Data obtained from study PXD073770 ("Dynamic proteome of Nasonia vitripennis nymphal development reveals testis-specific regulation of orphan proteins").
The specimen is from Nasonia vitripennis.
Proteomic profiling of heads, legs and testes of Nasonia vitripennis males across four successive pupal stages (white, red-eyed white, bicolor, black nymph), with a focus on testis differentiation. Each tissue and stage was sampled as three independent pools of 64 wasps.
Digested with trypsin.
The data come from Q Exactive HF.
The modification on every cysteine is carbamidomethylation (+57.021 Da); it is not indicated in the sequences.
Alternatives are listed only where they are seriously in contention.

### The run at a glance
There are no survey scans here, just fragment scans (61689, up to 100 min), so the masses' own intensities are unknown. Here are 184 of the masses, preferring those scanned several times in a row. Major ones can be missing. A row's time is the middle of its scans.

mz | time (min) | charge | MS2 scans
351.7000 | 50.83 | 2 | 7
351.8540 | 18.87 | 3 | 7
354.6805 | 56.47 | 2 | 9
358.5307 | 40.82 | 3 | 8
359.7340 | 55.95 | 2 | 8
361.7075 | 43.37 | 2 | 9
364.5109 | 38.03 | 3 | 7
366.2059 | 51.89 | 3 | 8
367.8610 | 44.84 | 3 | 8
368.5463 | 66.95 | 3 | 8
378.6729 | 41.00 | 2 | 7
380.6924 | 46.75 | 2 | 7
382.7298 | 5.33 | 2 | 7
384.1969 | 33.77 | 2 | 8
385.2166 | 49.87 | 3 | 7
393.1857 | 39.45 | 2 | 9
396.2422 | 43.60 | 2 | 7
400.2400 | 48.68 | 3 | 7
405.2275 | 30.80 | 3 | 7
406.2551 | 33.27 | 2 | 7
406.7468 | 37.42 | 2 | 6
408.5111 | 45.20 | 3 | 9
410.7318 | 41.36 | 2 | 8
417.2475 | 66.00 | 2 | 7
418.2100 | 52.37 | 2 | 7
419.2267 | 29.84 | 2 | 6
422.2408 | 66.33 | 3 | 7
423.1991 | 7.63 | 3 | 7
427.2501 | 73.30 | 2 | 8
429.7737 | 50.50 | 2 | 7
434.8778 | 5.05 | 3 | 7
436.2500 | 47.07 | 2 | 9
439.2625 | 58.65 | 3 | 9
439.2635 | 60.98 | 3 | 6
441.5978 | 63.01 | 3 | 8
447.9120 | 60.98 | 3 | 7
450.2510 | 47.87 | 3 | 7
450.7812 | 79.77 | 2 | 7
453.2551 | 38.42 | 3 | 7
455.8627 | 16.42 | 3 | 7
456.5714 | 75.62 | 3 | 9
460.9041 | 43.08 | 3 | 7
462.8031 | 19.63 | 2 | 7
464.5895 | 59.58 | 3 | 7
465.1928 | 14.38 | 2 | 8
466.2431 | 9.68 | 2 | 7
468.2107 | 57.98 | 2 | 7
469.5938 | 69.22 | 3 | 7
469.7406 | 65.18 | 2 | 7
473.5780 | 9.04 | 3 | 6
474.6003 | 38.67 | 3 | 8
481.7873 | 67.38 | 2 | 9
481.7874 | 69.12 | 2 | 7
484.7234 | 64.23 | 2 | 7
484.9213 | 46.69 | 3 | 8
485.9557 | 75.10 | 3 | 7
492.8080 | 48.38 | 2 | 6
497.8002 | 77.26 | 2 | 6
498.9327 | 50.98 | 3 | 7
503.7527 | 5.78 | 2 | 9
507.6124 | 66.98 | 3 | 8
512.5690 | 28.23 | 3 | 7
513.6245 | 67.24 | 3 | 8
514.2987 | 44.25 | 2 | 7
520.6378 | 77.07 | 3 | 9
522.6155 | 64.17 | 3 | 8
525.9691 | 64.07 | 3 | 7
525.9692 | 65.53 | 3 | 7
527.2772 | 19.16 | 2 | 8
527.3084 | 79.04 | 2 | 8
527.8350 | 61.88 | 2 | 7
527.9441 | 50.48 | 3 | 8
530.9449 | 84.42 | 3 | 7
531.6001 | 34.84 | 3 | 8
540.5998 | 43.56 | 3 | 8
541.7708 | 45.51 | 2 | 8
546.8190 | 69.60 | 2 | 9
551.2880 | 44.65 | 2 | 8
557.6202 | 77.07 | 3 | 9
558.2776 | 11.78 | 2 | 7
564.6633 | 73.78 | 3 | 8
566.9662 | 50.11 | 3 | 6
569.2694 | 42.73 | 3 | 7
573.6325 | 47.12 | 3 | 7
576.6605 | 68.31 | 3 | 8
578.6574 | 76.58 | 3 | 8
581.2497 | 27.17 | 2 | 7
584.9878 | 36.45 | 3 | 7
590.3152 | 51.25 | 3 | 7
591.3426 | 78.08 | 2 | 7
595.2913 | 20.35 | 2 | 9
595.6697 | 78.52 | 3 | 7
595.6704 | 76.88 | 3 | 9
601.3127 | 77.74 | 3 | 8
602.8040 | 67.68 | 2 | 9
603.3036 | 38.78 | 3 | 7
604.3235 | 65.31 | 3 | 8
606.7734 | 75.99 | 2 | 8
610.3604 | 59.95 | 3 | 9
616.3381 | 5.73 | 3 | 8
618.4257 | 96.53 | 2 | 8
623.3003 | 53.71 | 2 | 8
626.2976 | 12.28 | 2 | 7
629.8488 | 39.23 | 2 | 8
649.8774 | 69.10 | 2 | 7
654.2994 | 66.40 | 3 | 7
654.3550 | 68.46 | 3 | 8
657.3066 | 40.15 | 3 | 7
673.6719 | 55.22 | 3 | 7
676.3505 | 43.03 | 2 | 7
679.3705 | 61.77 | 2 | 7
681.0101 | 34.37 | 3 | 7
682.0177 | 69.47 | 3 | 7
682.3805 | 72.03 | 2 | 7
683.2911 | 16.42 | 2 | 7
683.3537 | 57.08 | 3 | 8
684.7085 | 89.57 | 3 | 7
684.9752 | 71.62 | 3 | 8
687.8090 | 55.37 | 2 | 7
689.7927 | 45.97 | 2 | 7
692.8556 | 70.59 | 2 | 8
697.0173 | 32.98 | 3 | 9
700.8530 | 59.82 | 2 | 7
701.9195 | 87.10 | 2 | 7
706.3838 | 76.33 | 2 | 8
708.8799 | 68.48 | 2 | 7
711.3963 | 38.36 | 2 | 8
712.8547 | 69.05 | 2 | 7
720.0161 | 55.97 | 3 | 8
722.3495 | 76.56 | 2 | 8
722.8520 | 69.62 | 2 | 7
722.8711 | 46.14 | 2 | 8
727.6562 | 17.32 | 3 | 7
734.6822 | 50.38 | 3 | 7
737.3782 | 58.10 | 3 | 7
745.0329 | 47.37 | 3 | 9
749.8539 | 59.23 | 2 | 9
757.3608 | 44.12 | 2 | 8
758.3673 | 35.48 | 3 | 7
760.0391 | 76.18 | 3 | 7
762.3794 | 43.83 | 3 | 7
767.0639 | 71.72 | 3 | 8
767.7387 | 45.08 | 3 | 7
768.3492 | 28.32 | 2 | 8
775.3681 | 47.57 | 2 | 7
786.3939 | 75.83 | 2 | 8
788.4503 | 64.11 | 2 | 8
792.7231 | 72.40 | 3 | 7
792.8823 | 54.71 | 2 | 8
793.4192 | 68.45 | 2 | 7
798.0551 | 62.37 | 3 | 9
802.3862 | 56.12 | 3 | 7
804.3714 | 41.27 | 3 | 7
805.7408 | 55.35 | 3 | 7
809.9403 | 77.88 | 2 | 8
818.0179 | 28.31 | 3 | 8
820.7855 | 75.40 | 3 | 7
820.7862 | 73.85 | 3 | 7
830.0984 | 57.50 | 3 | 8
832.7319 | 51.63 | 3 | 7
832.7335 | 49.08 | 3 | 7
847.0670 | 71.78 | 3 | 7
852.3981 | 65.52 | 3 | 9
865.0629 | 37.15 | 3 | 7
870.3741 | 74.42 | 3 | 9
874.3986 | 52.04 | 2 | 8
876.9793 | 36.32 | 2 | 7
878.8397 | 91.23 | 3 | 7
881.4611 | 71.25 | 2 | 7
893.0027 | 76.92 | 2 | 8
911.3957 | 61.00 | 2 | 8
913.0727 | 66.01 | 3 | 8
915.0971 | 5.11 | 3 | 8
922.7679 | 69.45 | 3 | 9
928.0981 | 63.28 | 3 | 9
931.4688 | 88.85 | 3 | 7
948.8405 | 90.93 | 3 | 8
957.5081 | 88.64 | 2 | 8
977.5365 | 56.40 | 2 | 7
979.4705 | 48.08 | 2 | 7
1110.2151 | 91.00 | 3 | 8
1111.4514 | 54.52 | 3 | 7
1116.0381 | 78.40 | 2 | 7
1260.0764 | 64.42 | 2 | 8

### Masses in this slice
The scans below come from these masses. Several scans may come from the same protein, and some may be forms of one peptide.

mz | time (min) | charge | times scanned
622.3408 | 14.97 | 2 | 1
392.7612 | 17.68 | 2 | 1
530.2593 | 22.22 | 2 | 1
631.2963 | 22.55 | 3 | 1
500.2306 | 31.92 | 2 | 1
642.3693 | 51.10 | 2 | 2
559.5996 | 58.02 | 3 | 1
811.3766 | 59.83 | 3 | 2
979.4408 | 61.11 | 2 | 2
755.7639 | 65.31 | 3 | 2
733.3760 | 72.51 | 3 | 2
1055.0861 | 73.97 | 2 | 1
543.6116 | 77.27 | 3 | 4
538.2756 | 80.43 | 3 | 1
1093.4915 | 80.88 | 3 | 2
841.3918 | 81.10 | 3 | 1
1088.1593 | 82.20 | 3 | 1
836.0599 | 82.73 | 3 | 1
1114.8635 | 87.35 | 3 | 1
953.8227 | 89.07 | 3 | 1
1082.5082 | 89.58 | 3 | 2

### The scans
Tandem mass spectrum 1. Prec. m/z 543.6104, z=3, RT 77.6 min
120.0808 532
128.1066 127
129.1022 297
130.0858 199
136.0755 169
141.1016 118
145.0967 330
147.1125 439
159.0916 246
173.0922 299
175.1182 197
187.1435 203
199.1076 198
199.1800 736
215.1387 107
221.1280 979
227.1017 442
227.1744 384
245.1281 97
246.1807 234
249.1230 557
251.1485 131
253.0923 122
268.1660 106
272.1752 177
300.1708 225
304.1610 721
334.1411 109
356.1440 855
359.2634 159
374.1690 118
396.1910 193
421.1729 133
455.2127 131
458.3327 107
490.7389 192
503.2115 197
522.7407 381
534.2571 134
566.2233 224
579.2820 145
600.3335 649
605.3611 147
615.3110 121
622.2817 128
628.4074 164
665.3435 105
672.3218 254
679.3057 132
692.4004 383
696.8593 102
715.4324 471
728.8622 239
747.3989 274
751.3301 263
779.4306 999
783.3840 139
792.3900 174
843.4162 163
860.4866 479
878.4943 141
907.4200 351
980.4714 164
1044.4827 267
Candidates, best first: {"ATLWLHDLLM[Oxidation]DER": "high"}
Protein: Adenylosuccinate lyase (100124133, A0A7M7LMV5)
Fragment matches:
304.16 y2
522.74 y8^2
907.42 y7
145.10 a2
173.09 b2
1044.48 y8
672.32 y10^2
159.09 imm. W
728.86 y11^2
566.22 y4
175.12 y1
490.74 y8-CH4SO^2
792.39 y6
980.47 y8-CH4SO
843.42 y7-CH4SO
579.28 y9^2
679.31 y5
615.31 y5-CH4SO
268.17 b3-H2O

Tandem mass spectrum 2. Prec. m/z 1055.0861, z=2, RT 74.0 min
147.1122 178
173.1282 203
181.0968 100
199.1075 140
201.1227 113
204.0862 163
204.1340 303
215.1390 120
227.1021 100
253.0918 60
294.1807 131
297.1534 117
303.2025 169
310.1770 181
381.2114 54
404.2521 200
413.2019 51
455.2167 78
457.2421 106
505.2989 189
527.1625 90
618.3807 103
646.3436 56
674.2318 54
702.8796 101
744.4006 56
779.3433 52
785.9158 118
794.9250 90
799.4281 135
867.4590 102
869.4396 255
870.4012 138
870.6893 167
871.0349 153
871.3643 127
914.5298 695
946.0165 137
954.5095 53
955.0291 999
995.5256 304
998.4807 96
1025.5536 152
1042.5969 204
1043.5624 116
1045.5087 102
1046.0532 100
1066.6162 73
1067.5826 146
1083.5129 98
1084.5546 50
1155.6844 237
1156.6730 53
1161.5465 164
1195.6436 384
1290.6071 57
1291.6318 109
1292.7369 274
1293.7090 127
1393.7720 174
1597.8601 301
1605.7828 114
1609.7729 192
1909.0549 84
Candidates, best first: {"SIPTLGFTHLQPAQLTTVGK": "high"}
Protein: Adenylosuccinate lyase (100124133, A0A7M7LMV5)
Fragment matches:
955.03 y18^2
914.53 y9
1195.64 b11
204.13 y2
1597.86 y15
1292.74 y12
1155.68 y11
1042.60 y10
173.13 a2
404.25 y4
505.30 y5
147.11 y1
1393.77 y13
303.20 y3
1025.55 y10-NH3
1067.58 b10
199.11 int(PT)
946.02 y18-H2O^2
799.43 y15^2
215.14 int(TL)
297.15 int(QPA)
201.12 b2
618.38 y6
181.10 int(PT-H2O)
1909.05 y18
381.21 b4-H2O
954.51 b9

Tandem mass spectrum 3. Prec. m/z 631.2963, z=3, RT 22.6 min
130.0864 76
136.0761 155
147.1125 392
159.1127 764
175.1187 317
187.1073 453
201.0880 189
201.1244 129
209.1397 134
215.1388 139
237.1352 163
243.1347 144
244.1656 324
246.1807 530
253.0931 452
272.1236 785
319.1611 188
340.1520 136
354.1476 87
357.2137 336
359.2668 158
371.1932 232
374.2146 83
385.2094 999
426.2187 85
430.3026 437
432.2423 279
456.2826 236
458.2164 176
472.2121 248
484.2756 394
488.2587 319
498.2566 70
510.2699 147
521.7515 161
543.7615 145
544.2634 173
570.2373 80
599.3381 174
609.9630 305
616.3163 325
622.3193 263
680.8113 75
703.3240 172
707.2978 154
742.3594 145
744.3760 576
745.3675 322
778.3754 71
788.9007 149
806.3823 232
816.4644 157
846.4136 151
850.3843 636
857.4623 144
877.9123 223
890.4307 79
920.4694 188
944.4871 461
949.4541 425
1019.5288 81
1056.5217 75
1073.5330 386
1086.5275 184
Candidates, best first: {"HDVM[Oxidation]AHVHVFGNQCPK": "high"}
Protein: Adenylosuccinate lyase (100124133, A0A7M7LMV5)
Fragment matches:
850.38 y7
253.09 b2
949.45 y8
147.11 y1
244.17 y2
609.96 p-CH4SO^3
472.21 b8^2
877.91 y15^2
1086.53 y9
544.26 y9^2 13C
703.32 y6
521.75 b9^2
707.30 b6
543.76 y9^2
742.36 b7-CH4SO
354.15 b6^2
570.24 b5
130.09 y1-NH3
680.81 b12^2
Probably mixed in: SVESLQQNAQR, charge 2, m/z 630.32; its peaks: y1 175.12, b2 187.11, y3 374.21, y4 488.26, y5 616.32, y6 744.38, y7 857.46, y8 944.49, y9 1073.53

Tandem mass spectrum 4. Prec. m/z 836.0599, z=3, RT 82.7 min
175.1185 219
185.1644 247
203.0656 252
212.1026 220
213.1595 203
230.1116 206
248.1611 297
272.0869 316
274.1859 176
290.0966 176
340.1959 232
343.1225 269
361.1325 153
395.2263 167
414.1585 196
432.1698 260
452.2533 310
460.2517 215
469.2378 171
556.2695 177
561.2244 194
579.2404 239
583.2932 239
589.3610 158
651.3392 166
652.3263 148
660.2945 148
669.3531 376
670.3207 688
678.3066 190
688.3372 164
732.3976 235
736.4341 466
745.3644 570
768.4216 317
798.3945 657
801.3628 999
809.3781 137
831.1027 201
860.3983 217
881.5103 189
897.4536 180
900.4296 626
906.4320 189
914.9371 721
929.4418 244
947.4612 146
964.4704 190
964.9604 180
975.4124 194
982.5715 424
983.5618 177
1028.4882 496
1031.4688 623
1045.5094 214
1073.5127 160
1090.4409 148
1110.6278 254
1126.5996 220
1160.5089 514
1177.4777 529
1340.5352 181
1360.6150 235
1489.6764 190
Candidates, best first: {"SDSAAFVPNKESLEMVMSMGFTK": "high"}
Protein: Ubiquitin carboxyl-terminal hydrolase (100122689, A0A7M7QS81)
Fragment matches:
801.36 y7
914.94 y16^2
670.32 y6
900.43 y8
1031.47 y9
1160.51 y10
272.09 b3-H2O
452.25 y4
248.16 y2
343.12 b4-H2O
432.17 b5
203.07 b2
579.24 b6
583.29 y5
1360.62 y12
340.20 int(PNK)
212.10 int(PN)
230.11 int(SAA)
414.16 b5-H2O
561.22 b6-H2O
1489.68 y13
678.31 b7
964.47 y17^2
906.43 y16-NH3^2
556.27 int(PNKES)
290.10 b3
469.24 int(PNKE)
395.23 y3
1073.51 y19^2
361.13 b4
660.29 b7-H2O
809.38 y14^2
Probably mixed in: IVENVNVIIATYSDDDGPMGEVR, charge 3, m/z 836.07; its peaks: y1 175.12, b2 213.16, y2 274.19, y4 460.25, b6 669.35, y7 745.36, b7 768.42, b8 881.51, y9 975.41, y10 1090.44, y11 1177.48, y12 1340.54

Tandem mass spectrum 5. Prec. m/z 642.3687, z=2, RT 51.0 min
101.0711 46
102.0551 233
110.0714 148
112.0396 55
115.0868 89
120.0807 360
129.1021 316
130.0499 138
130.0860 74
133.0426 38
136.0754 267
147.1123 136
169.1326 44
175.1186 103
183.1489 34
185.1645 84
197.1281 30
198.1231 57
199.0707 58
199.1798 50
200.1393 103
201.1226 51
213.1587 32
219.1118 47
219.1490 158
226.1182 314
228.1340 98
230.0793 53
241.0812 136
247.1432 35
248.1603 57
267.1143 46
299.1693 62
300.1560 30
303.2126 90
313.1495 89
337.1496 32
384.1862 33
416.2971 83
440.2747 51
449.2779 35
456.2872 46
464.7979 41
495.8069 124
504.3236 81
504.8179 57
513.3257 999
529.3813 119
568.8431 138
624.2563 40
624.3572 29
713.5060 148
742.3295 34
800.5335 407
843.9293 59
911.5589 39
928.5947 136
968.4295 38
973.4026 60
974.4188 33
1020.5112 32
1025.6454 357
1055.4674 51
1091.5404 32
Candidates, best first: {"[Acetyl]-SEPQSALLLRK": "high"}
Protein: E2 ubiquitin-conjugating enzyme (100120247, A0A7M7G8N2)
Fragment matches:
513.33 y9^2
800.53 y7
1025.65 y9
129.10 y1-H2O
226.12 int(PQ)
102.06 a1
713.51 y6
130.05 b1
568.84 y10-H2O^2
928.59 y8
241.08 b2-H2O
147.11 y1
529.38 y4
303.21 y2
313.15 int(PQS)
416.30 y3
504.32 y9-H2O^2
130.09 y1-NH3
198.12 int(PQ-CO)
504.82 y9-NH3^2
101.07 imm. Q
456.29 y8-NH3^2
464.80 y8^2
624.26 b6-H2O
911.56 y8-NH3
384.19 int(PQSA)

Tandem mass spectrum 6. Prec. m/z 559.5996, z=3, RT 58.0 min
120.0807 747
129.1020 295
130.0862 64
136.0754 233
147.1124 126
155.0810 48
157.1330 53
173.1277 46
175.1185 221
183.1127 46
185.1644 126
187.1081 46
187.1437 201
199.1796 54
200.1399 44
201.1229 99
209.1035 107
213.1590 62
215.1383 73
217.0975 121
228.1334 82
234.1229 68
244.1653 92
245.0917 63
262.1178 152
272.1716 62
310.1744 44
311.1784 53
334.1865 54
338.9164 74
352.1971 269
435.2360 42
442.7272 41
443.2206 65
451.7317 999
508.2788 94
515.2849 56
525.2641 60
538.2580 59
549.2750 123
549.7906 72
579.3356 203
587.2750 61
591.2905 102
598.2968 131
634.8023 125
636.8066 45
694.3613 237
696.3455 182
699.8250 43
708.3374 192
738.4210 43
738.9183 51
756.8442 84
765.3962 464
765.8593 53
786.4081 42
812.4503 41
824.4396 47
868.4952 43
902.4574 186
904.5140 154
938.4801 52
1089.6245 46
Candidates, best first: {"FNFSDQNKFSTWR": "high"}
Protein: Adenylosuccinate lyase (100124133, A0A7M7LMV5)
Fragment matches:
120.08 imm. F
175.12 y1
708.34 y11^2
696.35 y5
262.12 b2
634.80 y10^2
549.28 y4
591.29 y9^2
756.84 y12-NH3^2
234.12 a2
245.09 b2-NH3
525.26 y8-NH3^2
938.48 y7
824.44 y6
699.83 y11-NH3^2

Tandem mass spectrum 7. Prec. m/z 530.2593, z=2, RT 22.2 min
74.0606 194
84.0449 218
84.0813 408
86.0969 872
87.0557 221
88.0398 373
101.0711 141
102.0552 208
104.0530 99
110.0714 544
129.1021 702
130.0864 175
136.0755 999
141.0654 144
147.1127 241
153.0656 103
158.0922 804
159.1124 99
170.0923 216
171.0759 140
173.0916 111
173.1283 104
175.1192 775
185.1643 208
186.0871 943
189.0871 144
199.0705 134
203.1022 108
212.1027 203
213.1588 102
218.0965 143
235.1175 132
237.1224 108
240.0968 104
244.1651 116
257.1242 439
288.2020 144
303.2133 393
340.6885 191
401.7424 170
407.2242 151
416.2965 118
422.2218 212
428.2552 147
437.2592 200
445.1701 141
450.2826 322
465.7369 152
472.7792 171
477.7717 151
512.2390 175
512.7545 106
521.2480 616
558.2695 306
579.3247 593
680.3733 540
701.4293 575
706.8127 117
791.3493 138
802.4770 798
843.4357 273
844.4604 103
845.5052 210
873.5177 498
Candidates, best first: {"ESYTEFKR": "high"}
Protein: E2 ubiquitin-conjugating enzyme (100120247, A0A7M7G8N2)
Fragment matches:
136.08 imm. Y
158.09 y1-NH3
175.12 y1
521.25 p-H2O^2
579.32 y4
680.37 y5
84.08 imm. K-NH3
303.21 y2
450.28 y3
843.44 y6
84.04 imm. E-H2O
422.22 y6^2
102.06 a1
74.06 imm. T
340.69 y5^2
465.74 y7^2
189.09 a2
199.07 b2-H2O
Probably mixed in: NAATGLDIKR, charge 2, m/z 529.80; its peaks: b2 186.09, b3 257.12, y3 416.30, y6 701.43, y7 802.48, y8 873.52

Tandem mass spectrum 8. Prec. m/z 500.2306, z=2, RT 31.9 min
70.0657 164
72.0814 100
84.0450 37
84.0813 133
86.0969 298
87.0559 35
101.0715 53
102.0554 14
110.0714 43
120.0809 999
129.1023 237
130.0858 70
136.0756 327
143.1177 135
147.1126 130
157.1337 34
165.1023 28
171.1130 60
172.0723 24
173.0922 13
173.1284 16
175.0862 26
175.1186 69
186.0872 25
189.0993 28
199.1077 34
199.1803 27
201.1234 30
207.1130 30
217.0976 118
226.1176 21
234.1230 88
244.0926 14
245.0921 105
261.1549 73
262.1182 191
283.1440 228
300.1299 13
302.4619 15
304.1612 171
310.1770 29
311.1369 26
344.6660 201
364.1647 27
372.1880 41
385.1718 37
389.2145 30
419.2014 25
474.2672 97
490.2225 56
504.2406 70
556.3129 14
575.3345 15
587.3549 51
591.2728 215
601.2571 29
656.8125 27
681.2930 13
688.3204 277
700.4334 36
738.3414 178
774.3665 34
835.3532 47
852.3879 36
Against scan 6, this peptide measures about 677.33 Da lighter. Shared peaks include that scan's b2. Shifted by that mass: that scan's y6 to 147.11 (y1 here), y7 to 261.15 (y2 here).
Candidates, best first: {"FNFSDQNK": "high"}
Protein: Adenylosuccinate lyase (100124133, A0A7M7LMV5)
Fragment matches:
120.08 imm. F
129.10 y1-H2O
591.27 y5
262.12 b2
738.34 y6
84.08 imm. K-NH3
147.11 y1
245.09 b2-NH3
234.12 a2
261.15 y2
130.09 y1-NH3
504.24 y4
101.07 imm. Q
372.19 y3-NH3
84.05 imm. Q-NH3
852.39 y7
87.06 imm. N
389.21 y3
Probably mixed in: GGGQIIPTTR, charge 2, m/z 500.28; its peaks: b3 172.07, y1 175.12, b4 300.13, y4 474.27, y5 587.35, y6 700.43

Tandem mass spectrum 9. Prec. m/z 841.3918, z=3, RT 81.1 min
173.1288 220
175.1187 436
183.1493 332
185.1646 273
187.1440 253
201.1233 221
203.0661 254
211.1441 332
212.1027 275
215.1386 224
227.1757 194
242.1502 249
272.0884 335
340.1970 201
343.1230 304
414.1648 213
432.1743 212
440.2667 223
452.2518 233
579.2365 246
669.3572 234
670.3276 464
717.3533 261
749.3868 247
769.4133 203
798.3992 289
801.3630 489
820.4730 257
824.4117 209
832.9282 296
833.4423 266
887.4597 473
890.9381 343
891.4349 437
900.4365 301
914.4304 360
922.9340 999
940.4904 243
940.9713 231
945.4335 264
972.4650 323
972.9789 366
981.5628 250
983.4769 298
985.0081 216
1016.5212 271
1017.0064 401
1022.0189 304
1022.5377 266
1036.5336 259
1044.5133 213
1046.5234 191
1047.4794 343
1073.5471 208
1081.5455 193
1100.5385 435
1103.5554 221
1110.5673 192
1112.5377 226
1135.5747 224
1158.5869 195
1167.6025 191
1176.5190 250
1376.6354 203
Compared with scan 4, this peptide measures about 16.00 Da heavier. The peaks in common include that scan's b2, b5, b6, y4, y6, y7 and y8. Shifted by that mass, divided by the ion's charge: scan 4's y9 to 1047.48, y10 to 1176.52, y12 to 1376.64, y16^2 to 922.93, y17^2 to 972.47.
Candidates, best first: {"SDSAAFVPNKESLEM[Oxidation]VMSMGFTK": "high"}
Protein: Ubiquitin carboxyl-terminal hydrolase (100122689, A0A7M7QS81)
Fragment matches:
922.93 y16^2
801.36 y7
670.33 y6
891.43 y16-CH4SO^2 13C
914.43 y16-NH3^2
890.94 y16-CH4SO^2
1047.48 y9
272.09 b3-H2O
972.47 y17^2
343.12 b4-H2O
900.44 y8
983.48 y9-CH4SO
203.07 b2
1176.52 y10
579.24 b6
669.36 int(PNKESL)
452.25 y4
414.16 b5-H2O
432.17 b5
1376.64 y12
340.20 int(PNK)

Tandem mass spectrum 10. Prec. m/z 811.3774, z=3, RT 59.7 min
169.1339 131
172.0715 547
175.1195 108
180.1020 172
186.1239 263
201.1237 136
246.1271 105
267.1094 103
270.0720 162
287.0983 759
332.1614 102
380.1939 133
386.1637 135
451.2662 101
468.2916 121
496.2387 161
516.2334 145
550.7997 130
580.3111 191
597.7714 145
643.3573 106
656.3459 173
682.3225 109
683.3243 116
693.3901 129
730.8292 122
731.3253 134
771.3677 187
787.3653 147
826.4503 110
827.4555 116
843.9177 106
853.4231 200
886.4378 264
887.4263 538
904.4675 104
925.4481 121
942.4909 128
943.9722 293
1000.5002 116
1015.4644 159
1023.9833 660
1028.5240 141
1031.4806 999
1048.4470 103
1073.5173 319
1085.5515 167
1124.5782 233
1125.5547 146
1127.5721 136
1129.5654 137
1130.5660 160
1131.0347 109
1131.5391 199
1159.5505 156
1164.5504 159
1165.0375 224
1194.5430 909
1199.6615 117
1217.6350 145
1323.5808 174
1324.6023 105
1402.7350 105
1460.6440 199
Candidates, best first: {"NGDVCISILHEPGDDKWGYEK": "high"}
Protein: E2 ubiquitin-conjugating enzyme (100120247, A0A7M7G8N2)
Fragment matches:
1194.54 y10
287.10 b3
1023.98 y17^2
172.07 b2
887.43 y15^2
1073.52 y18^2
943.97 y16^2
1460.64 y12
1131.54 y19^2 13C
1323.58 y11
270.07 b3-NH3
496.24 y4
1015.46 y17-NH3^2
1159.55 y20^2
787.37 y13^2
597.77 y10^2
201.12 int(IS)
386.16 b4
731.33 y12^2 13C
380.19 int(LHE)
730.83 y12^2
925.45 y7
682.32 y5
1131.03 y19^2
843.92 y14^2
267.11 int(HE)
451.27 int(SILH)

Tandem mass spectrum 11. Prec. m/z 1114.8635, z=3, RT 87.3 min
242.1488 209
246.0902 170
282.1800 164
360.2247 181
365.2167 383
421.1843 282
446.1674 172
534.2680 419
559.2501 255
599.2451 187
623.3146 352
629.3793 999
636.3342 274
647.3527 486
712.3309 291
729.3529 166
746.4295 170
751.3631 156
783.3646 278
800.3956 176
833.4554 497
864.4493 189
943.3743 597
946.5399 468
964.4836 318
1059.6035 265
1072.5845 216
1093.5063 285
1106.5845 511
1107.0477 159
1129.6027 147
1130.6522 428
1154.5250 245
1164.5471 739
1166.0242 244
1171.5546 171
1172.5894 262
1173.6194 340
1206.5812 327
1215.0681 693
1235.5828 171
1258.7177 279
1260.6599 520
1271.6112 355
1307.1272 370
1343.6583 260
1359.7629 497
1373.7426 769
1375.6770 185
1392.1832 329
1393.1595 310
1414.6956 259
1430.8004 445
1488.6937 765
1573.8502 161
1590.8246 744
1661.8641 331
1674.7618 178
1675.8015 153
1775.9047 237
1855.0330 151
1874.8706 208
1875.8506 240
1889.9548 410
Candidates, best first: {"AEMNLGLAITPDQIAEMEAHINDIDFEAAAK isolated at M+1": "fairly high"}
Protein: Adenylosuccinate lyase (100124133, A0A7M7LMV5)
Fragment matches:
1164.55 y21^2
1215.07 y22^2
1307.13 y24^2
1271.61 y23^2
1392.18 y26^2
712.33 b7-NH3
1093.51 y10
783.36 b8-NH3
636.33 y6
1343.66 y12
1414.70 y13
559.25 b5
242.15 int(GLA)
1874.87 y17
864.45 y8
599.25 b6-NH3
360.22 y4
1674.76 y15
800.40 b8
446.17 b4
729.35 b7
751.36 y7

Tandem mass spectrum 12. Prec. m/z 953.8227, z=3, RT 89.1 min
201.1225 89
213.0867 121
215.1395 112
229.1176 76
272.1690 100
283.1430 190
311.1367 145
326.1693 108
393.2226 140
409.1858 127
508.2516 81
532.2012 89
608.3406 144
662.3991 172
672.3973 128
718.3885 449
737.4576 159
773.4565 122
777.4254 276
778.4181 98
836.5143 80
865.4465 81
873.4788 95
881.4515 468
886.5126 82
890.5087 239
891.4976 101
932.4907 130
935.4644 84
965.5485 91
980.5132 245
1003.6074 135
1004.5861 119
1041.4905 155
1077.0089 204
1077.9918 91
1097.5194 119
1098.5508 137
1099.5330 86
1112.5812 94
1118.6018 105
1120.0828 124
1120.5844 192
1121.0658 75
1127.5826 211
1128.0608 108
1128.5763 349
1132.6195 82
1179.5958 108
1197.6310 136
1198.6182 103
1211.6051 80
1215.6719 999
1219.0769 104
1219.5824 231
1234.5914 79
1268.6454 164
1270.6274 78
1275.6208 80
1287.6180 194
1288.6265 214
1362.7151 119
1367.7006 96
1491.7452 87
Candidates, best first: {"EDWTPIKLDVAVEM[Oxidation]PDLLDLNFLR isolated at M+1": "high"}
Protein: Ubiquitin carboxyl-terminal hydrolase (100122689, A0A7M7QS81)
Fragment matches:
1215.67 y10
777.43 y6
890.51 y7
662.40 y5
1268.65 b11
608.34 y10^2
1098.55 b9
1197.63 b10
1003.61 y8
1362.72 y11
1179.60 b10-H2O
326.17 int(PDL)
1118.60 y9
1367.70 b12
873.48 y7-NH3
532.20 b4
1491.75 y12

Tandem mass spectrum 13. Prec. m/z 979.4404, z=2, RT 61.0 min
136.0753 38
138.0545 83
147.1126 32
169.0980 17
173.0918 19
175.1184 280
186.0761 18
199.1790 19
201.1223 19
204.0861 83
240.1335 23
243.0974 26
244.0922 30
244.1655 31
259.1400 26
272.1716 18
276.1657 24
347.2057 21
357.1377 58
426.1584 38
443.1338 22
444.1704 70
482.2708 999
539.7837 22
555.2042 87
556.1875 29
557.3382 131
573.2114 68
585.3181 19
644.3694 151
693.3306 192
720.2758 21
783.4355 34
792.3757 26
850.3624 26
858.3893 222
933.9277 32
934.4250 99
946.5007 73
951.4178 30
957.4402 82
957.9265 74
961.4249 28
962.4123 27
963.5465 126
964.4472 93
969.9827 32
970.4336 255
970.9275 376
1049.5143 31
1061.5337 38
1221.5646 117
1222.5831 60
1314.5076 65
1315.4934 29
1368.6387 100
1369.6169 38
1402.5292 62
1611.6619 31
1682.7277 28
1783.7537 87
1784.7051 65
Candidates, best first: {"[Acetyl]-AENSEFCDYRSPLATR": "high"}
Protein: Adenylosuccinate lyase (100124133, A0A7M7LMV5)
Fragment matches:
482.27 y8^2
970.93 p-NH3^2
175.12 y1
970.43 p-H2O^2
858.39 y14^2
693.33 y11^2
644.37 y6
557.34 y5
963.55 y8
1221.56 y10-NH3
1368.64 y11-NH3
1783.75 b15
555.20 b5-H2O
946.50 y8-NH3
444.17 b4
573.21 b5
1314.51 b10
357.14 b3
1061.53 y9-NH3
426.16 b4-H2O
136.08 imm. Y
783.44 y7-NH3
1611.66 b13
244.09 int(EN)
556.19 b5-NH3
1682.73 b14
243.10 b2
259.14 y2-NH3
792.38 y13-H2O^2
276.17 y2
539.78 y9^2
720.28 b6
347.21 y3
173.09 int(AT)

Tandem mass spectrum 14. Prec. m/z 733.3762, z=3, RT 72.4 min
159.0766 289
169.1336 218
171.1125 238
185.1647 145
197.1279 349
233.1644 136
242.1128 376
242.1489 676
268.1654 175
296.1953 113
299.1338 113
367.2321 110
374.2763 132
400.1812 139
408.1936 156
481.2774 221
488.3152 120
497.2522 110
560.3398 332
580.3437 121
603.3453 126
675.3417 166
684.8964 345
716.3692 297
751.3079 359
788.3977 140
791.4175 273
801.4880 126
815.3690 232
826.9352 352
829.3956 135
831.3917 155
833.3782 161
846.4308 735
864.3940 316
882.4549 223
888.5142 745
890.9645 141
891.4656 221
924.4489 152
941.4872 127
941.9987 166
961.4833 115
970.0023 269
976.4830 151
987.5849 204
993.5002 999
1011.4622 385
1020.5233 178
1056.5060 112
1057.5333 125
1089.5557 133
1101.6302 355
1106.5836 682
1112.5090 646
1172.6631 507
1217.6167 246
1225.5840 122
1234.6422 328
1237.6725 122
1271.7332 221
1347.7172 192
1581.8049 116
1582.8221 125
Candidates, best first: {"GTTGTQASFLQLFNGDGEKVK": "high"}
Protein: Adenylosuccinate lyase (100124133, A0A7M7LMV5)
Fragment matches:
993.50 y9
846.43 y8
1106.58 y10
242.15 int(LQ)
242.11 b3-H2O
826.94 y15^2
560.34 y5
1234.64 y11
159.08 b2
791.42 y14^2
970.00 y18^2
1217.62 y11-NH3
882.45 y16-NH3^2
891.47 y16^2 13C
1347.72 y12
1020.52 y19^2
833.38 b9-H2O
890.96 y16^2
400.18 b5-H2O
1089.56 y10-NH3
374.28 y3
941.49 y17^2
961.48 y18-NH3^2
299.13 b4-H2O
497.25 y9^2

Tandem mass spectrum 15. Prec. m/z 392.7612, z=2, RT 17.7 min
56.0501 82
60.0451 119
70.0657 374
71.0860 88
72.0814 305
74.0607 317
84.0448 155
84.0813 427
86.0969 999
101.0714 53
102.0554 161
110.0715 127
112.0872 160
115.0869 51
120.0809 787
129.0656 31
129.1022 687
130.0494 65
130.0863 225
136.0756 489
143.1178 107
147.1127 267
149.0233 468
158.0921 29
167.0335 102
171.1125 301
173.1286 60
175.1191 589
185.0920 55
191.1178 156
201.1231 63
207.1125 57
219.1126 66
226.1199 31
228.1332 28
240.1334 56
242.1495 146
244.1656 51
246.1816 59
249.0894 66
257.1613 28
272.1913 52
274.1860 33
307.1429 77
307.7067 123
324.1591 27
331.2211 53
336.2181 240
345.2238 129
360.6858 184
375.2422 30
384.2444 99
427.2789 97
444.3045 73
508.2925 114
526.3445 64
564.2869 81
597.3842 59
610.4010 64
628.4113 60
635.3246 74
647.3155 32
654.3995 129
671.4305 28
Candidates, best first: {"LGAVIRR": "high"}
Protein: Adenylosuccinate lyase (100124133, A0A7M7LMV5)
Fragment matches:
86.10 imm. L/I
175.12 y1
72.08 imm. V
171.11 b2
336.22 y6^2
112.09 imm. R-NH3
242.15 b3
654.40 y6-NH3
307.71 y5^2
143.12 a2
384.24 p-NH3^2
427.28 y3-NH3
444.30 y3
526.34 y4-NH3
610.40 b6
597.38 y5-NH3
331.22 y2
272.19 y4^2
158.09 y1-NH3
228.13 int(GAV)
671.43 y6

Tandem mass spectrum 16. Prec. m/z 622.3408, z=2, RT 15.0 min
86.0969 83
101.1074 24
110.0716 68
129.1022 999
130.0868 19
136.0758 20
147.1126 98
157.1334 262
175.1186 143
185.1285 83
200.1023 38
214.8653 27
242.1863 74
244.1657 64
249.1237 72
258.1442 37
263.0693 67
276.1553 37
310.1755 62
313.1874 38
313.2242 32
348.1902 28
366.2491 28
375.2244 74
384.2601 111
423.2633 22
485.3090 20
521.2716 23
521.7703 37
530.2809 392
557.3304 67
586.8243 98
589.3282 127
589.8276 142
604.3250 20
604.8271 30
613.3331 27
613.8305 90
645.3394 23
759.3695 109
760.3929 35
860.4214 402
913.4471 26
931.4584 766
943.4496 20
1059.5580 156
Candidates, best first: {"ALKATNNNLER": "high"}
Protein: Ubiquitin carboxyl-terminal hydrolase (100122689, A0A7M7QS81)
Fragment matches:
931.46 y8
860.42 y7
530.28 y9^2
157.13 a2
1059.56 y9
175.12 y1
384.26 b4
759.37 y6
586.82 y10^2
613.83 p-NH3^2
86.10 imm. L/I
185.13 b2
242.19 int(LK)
521.77 y9-NH3^2
313.22 b3
366.25 b4-H2O
348.19 b7-H2O^2
613.33 p-H2O^2
913.45 y8-H2O
101.11 imm. K
521.27 y9-H2O^2
645.34 y5
485.31 b5

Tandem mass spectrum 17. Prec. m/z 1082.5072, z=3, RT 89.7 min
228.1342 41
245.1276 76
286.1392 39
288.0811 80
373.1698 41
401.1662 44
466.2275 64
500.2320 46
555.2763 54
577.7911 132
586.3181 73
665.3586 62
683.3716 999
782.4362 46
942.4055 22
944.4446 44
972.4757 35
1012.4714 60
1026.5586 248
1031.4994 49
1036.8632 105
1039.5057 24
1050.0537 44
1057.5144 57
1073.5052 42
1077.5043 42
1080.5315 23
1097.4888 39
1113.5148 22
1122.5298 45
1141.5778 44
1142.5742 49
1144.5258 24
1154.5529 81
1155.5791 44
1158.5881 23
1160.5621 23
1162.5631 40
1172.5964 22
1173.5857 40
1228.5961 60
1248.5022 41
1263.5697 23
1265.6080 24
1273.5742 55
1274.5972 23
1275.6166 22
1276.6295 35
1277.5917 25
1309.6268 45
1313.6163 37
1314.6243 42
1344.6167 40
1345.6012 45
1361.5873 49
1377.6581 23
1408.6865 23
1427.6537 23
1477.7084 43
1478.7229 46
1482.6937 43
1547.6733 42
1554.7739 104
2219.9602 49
Candidates, best first: {"GLDSATQWLMEHISDADFSDPFVPPGVDAK": "fairly high"}
Protein: Ubiquitin carboxyl-terminal hydrolase (100122689, A0A7M7QS81)
Fragment matches:
683.37 y7
1026.56 y10
245.13 int(PF)
586.32 y6
466.23 int(PPGVD)
665.36 y7-H2O
1273.57 b23-NH3^2
2219.96 b20
1142.57 y11 13C
782.44 y8
1141.58 y11
1482.69 b13
373.17 b4
286.14 b3
972.48 b9

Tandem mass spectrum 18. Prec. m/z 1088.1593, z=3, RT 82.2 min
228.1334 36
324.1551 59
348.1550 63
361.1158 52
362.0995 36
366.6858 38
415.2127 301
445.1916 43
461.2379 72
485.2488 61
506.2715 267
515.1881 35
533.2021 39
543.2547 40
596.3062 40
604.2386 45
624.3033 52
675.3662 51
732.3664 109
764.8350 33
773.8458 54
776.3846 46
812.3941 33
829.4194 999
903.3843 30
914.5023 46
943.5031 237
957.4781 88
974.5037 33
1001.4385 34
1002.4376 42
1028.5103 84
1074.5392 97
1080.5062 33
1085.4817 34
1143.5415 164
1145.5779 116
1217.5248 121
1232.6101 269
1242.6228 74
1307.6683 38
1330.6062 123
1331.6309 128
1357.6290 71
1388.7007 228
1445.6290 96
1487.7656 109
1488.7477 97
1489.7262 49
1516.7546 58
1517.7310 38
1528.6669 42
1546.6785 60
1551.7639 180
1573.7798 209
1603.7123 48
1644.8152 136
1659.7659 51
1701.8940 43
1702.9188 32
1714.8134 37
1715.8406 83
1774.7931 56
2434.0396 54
Candidates, best first: {"AADWVFSHSSELDTLDMDVDAQPPEPSFR": "high"}
Protein: Ubiquitin carboxyl-terminal hydrolase (100122689, A0A7M7QS81)
Fragment matches:
829.42 y7
415.21 y7^2
506.27 y4
1143.54 y10
1330.61 b12
1217.52 b11
732.37 y6
1445.63 b13
957.48 y8
1028.51 y9
1242.62 y11
1357.63 y12
1546.68 b14
324.16 int(PPE)
1774.79 b16
2434.04 b22
773.85 b14^2
1659.77 b15
1603.71 y14
445.19 int(SELD)
1528.67 b14-H2O
1002.44 b9 13C
543.25 b5
366.69 y6^2
362.10 int(DMD)
1001.44 b9
812.39 y7-NH3
764.84 b14-H2O^2

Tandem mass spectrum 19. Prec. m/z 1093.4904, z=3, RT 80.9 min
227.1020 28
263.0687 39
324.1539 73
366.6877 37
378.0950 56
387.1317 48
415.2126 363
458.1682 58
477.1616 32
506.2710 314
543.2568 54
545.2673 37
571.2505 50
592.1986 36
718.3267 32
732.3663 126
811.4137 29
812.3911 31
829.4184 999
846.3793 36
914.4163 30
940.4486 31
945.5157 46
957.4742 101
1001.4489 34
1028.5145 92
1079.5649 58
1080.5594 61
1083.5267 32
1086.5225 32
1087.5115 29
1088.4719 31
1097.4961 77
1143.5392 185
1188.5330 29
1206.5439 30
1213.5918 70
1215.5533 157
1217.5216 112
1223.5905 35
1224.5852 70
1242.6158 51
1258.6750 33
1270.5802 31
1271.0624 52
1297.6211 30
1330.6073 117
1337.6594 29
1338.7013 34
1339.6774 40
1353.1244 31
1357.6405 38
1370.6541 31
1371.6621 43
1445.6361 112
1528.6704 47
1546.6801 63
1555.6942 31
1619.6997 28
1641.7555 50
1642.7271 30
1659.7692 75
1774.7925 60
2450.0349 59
Relative to scan 18, this peptide measures about 15.99 Da heavier. The peaks in common include scan 18's y6^2, y7, y7^2, y8, y9, y10, y11 and y12. Moved by the same mass: scan 18's b22 to 2450.03, y14 to 1619.70.
Candidates, best first: {"AADWVFSHSSELDTLDM[Oxidation]DVDAQPPEPSFR": "high"}
Protein: Ubiquitin carboxyl-terminal hydrolase (100122689, A0A7M7QS81)
Fragment matches:
829.42 y7
415.21 y7^2
506.27 y4
1143.54 y10
732.37 y6
1330.61 b12
1217.52 b11
1445.64 b13
957.47 y8
1028.51 y9
1659.77 b15
324.15 int(PPE)
1546.68 b14
1774.79 b16
2450.03 b22
378.10 int(DM[Oxidation]D)
543.26 b5
1242.62 y11
1641.76 b15-H2O
1528.67 b14-H2O
263.07 int(DM[Oxidation])
1357.64 y12
366.69 y6^2
1001.45 b9
477.16 int(DM[Oxidation]DV)
1088.47 b10
940.45 y8-NH3
1555.69 y14-CH4SO
812.39 y7-NH3
914.42 b8
811.41 y7-H2O
1619.70 y14
227.10 int(PE)

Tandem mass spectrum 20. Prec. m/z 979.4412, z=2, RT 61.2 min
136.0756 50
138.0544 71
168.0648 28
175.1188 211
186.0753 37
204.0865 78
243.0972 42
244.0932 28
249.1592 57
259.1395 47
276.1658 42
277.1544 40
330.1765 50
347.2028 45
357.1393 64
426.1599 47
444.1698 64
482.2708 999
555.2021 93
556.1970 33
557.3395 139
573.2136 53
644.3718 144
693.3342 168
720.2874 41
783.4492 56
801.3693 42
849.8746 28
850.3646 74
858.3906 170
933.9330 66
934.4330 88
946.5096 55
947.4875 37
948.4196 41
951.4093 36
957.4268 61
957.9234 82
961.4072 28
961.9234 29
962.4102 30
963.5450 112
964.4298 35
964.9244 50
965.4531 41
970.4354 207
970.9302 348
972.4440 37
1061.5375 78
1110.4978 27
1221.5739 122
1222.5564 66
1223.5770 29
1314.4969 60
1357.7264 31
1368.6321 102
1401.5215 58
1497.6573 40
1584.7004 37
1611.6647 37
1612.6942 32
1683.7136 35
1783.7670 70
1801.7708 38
The same precursor as scan 13 and at about the same time. Recurring here: that scan's y1, y2, y3, y5, y6, y8^2, y11^2 and y14^2.
Candidates, best first: {"[Acetyl]-AENSEFCDYRSPLATR": "high"}
Protein: Adenylosuccinate lyase (100124133, A0A7M7LMV5)
Fragment matches:
482.27 y8^2
970.93 p-NH3^2
175.12 y1
970.44 p-H2O^2
858.39 y14^2
693.33 y11^2
644.37 y6
557.34 y5
1221.57 y10-NH3
1368.63 y11-NH3
555.20 b5-H2O
1061.54 y9-NH3
1783.77 b15
357.14 b3
444.17 b4
1314.50 b10
1401.52 b11
783.45 y7-NH3
946.51 y8-NH3
573.21 b5
330.18 y3-NH3
136.08 imm. Y
426.16 b4-H2O
259.14 y2-NH3
347.20 y3
243.10 b2
276.17 y2
801.37 y13^2
720.29 b6
1584.70 y13-NH3
1611.66 b13
244.09 int(EN)
849.87 y14-NH3^2

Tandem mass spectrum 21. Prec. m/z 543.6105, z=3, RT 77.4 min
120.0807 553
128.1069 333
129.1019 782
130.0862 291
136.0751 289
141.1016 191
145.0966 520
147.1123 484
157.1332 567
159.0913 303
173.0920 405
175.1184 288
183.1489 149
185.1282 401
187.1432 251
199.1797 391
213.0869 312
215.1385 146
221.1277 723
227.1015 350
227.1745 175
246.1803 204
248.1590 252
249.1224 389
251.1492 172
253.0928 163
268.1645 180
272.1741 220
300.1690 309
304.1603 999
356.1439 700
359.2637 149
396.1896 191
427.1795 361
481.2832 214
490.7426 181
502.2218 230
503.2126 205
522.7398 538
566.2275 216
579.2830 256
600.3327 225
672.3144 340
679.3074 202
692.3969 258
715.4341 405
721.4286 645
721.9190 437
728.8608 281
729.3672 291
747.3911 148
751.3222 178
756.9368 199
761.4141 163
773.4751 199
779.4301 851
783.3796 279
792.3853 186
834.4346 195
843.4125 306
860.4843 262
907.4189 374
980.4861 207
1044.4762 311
Same precursor as scan 1 and at about the same time. Shared peaks include scan 1's y5, y6, y7, y8, y8^2, y9^2, y10^2 and y11^2.
Candidates, best first: {"ATLWLHDLLM[Oxidation]DER": "high"}
Protein: Adenylosuccinate lyase (100124133, A0A7M7LMV5)
Fragment matches:
304.16 y2
522.74 y8^2
145.10 a2
173.09 b2
907.42 y7
672.31 y10^2
1044.48 y8
843.41 y7-CH4SO
159.09 imm. W
729.37 y11^2 13C
175.12 y1
728.86 y11^2
579.28 y9^2
502.22 y4-CH4SO
566.23 y4
679.31 y5
792.39 y6
490.74 y8-CH4SO^2
268.16 b3-H2O

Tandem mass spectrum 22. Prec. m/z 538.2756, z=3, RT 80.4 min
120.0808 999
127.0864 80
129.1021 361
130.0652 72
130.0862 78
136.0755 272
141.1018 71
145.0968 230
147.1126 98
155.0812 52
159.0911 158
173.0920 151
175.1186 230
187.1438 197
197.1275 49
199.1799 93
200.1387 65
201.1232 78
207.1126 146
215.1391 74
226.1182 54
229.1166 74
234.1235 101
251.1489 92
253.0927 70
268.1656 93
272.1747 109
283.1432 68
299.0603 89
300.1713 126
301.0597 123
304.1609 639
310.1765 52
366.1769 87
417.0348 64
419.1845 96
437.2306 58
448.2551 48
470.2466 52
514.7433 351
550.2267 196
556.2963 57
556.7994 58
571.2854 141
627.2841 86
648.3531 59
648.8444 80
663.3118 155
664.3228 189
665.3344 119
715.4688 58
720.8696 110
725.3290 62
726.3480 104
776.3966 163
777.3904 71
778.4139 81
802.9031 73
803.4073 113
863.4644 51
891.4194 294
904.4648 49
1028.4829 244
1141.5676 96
Compared with scan 1, this peptide measures about 16.00 Da lighter. Recurring here: scan 1's b2, y1 and y2. Moved by the same mass: scan 1's y4 to 550.23, y5 to 663.31, y6 to 776.40, y7 to 891.42, y8 to 1028.48.
Candidates, best first: {"ATLWLHDLLMDER": "high"}
Protein: Adenylosuccinate lyase (100124133, A0A7M7LMV5)
Fragment matches:
304.16 y2
514.74 y8^2
891.42 y7
1028.48 y8
175.12 y1
145.10 a2
187.14 int(TL-CO)
550.23 y4
664.32 y10^2
776.40 y6
159.09 imm. W
663.31 y5
173.09 b2
571.29 y9^2
300.17 int(LW)
720.87 y11^2
272.17 int(LW-CO)
419.18 y3
1141.57 y9
268.17 b3-H2O
251.15 int(LH)
366.18 int(LHD)
201.12 int(DL-CO)
215.14 int(TL)
229.12 int(DL)
253.09 int(HD)
437.23 int(WLH)
155.08 b2-H2O
197.13 int(TL-H2O)

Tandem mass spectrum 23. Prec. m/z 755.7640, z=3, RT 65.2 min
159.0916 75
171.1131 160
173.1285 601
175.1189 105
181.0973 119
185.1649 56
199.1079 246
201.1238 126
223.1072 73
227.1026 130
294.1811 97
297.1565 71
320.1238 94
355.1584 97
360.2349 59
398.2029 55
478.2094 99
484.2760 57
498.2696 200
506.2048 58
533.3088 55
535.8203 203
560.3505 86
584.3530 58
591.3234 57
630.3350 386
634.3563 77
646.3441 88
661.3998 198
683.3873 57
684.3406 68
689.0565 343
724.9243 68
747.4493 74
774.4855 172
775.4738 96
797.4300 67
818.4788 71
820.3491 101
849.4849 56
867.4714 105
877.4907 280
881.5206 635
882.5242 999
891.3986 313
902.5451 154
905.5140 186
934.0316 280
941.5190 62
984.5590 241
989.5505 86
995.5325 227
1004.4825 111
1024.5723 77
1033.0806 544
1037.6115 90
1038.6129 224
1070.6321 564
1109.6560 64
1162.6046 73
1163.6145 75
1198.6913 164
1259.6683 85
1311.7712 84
Relative to scan 2, the neutral mass is about 156.11 Da heavier. Recurring here: scan 2's b2. Moved by the same mass: that scan's y4 to 560.35 (y5 here), y5 to 661.40 (y6 here), y6 to 774.49 (y7 here), y9 to 1070.63 (y10 here), y10 to 1198.69 (y11 here).
Candidates, best first: {"SIPTLGFTHLQPAQLTTVGKR": "high"}
Protein: Adenylosuccinate lyase (100124133, A0A7M7LMV5)
Fragment matches:
173.13 a2
1070.63 y10
1033.08 y19^2
689.06 y19^3
877.49 y16^2
934.03 y17^2
984.56 y18^2
535.82 y10^2
661.40 y6
774.49 y7
1198.69 y11
902.55 y8
201.12 b2
175.12 y1
560.35 y5
1311.77 y12
1024.57 y19-NH3^2
297.16 int(QPA)
724.92 y13^2
360.23 y3

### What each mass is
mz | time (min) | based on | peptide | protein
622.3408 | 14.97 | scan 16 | ALKATNNNLER | Ubiquitin carboxyl-terminal hydrolase (A0A7M7QS81)
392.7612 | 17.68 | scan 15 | LGAVIRR | Adenylosuccinate lyase (A0A7M7LMV5)
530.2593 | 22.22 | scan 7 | ESYTEFKR | E2 ubiquitin-conjugating enzyme (A0A7M7G8N2)
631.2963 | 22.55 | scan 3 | HDVM[Oxidation]AHVHVFGNQCPK | Adenylosuccinate lyase (A0A7M7LMV5)
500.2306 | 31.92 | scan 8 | FNFSDQNK | Adenylosuccinate lyase (A0A7M7LMV5)
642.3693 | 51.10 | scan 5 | [Acetyl]-SEPQSALLLRK | E2 ubiquitin-conjugating enzyme (A0A7M7G8N2)
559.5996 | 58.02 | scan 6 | FNFSDQNKFSTWR | Adenylosuccinate lyase (A0A7M7LMV5)
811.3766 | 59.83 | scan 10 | NGDVCISILHEPGDDKWGYEK | E2 ubiquitin-conjugating enzyme (A0A7M7G8N2)
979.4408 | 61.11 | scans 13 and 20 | [Acetyl]-AENSEFCDYRSPLATR | Adenylosuccinate lyase (A0A7M7LMV5)
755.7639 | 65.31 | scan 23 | SIPTLGFTHLQPAQLTTVGKR | Adenylosuccinate lyase (A0A7M7LMV5)
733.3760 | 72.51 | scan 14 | GTTGTQASFLQLFNGDGEKVK | Adenylosuccinate lyase (A0A7M7LMV5)
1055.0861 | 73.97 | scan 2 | SIPTLGFTHLQPAQLTTVGK | Adenylosuccinate lyase (A0A7M7LMV5)
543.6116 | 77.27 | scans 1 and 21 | ATLWLHDLLM[Oxidation]DER | Adenylosuccinate lyase (A0A7M7LMV5)
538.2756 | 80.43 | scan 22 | ATLWLHDLLMDER | Adenylosuccinate lyase (A0A7M7LMV5)
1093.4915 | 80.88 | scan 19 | AADWVFSHSSELDTLDM[Oxidation]DVDAQPPEPSFR | Ubiquitin carboxyl-terminal hydrolase (A0A7M7QS81)
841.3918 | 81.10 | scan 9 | SDSAAFVPNKESLEM[Oxidation]VMSMGFTK | Ubiquitin carboxyl-terminal hydrolase (A0A7M7QS81)
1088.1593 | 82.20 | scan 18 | AADWVFSHSSELDTLDMDVDAQPPEPSFR | Ubiquitin carboxyl-terminal hydrolase (A0A7M7QS81)
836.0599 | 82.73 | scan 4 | SDSAAFVPNKESLEMVMSMGFTK | Ubiquitin carboxyl-terminal hydrolase (A0A7M7QS81)
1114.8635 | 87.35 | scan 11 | AEMNLGLAITPDQIAEMEAHINDIDFEAAAK isolated at M+1 | Adenylosuccinate lyase (A0A7M7LMV5)
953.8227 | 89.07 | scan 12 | EDWTPIKLDVAVEM[Oxidation]PDLLDLNFLR isolated at M+1 | Ubiquitin carboxyl-terminal hydrolase (A0A7M7QS81)
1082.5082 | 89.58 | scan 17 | GLDSATQWLMEHISDADFSDPFVPPGVDAK | Ubiquitin carboxyl-terminal hydrolase (A0A7M7QS81)

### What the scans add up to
- Scans 1, 2, 3, 6, 8, 11, 13, 14, 15, 20, 21, 22 and 23: 10 peptides of Adenylosuccinate lyase (100124133, A0A7M7LMV5). These scans cover residues 2-17, 25-37, 46-76, 83-98, 132-138, 148-181 and 197-217 of its 481 residues.
- Scans 4, 9, 12, 16, 17, 18 and 19: 5 peptides of Ubiquitin carboxyl-terminal hydrolase (100122689, A0A7M7QS81). These scans cover residues 565-588, 639-691 and 697-736 of its 799 residues.
- Scans 5, 7 and 10: 3 peptides of E2 ubiquitin-conjugating enzyme (100120247, A0A7M7G8N2). These scans cover residues 2-12, 86-106 and 147-154 of its 168 residues.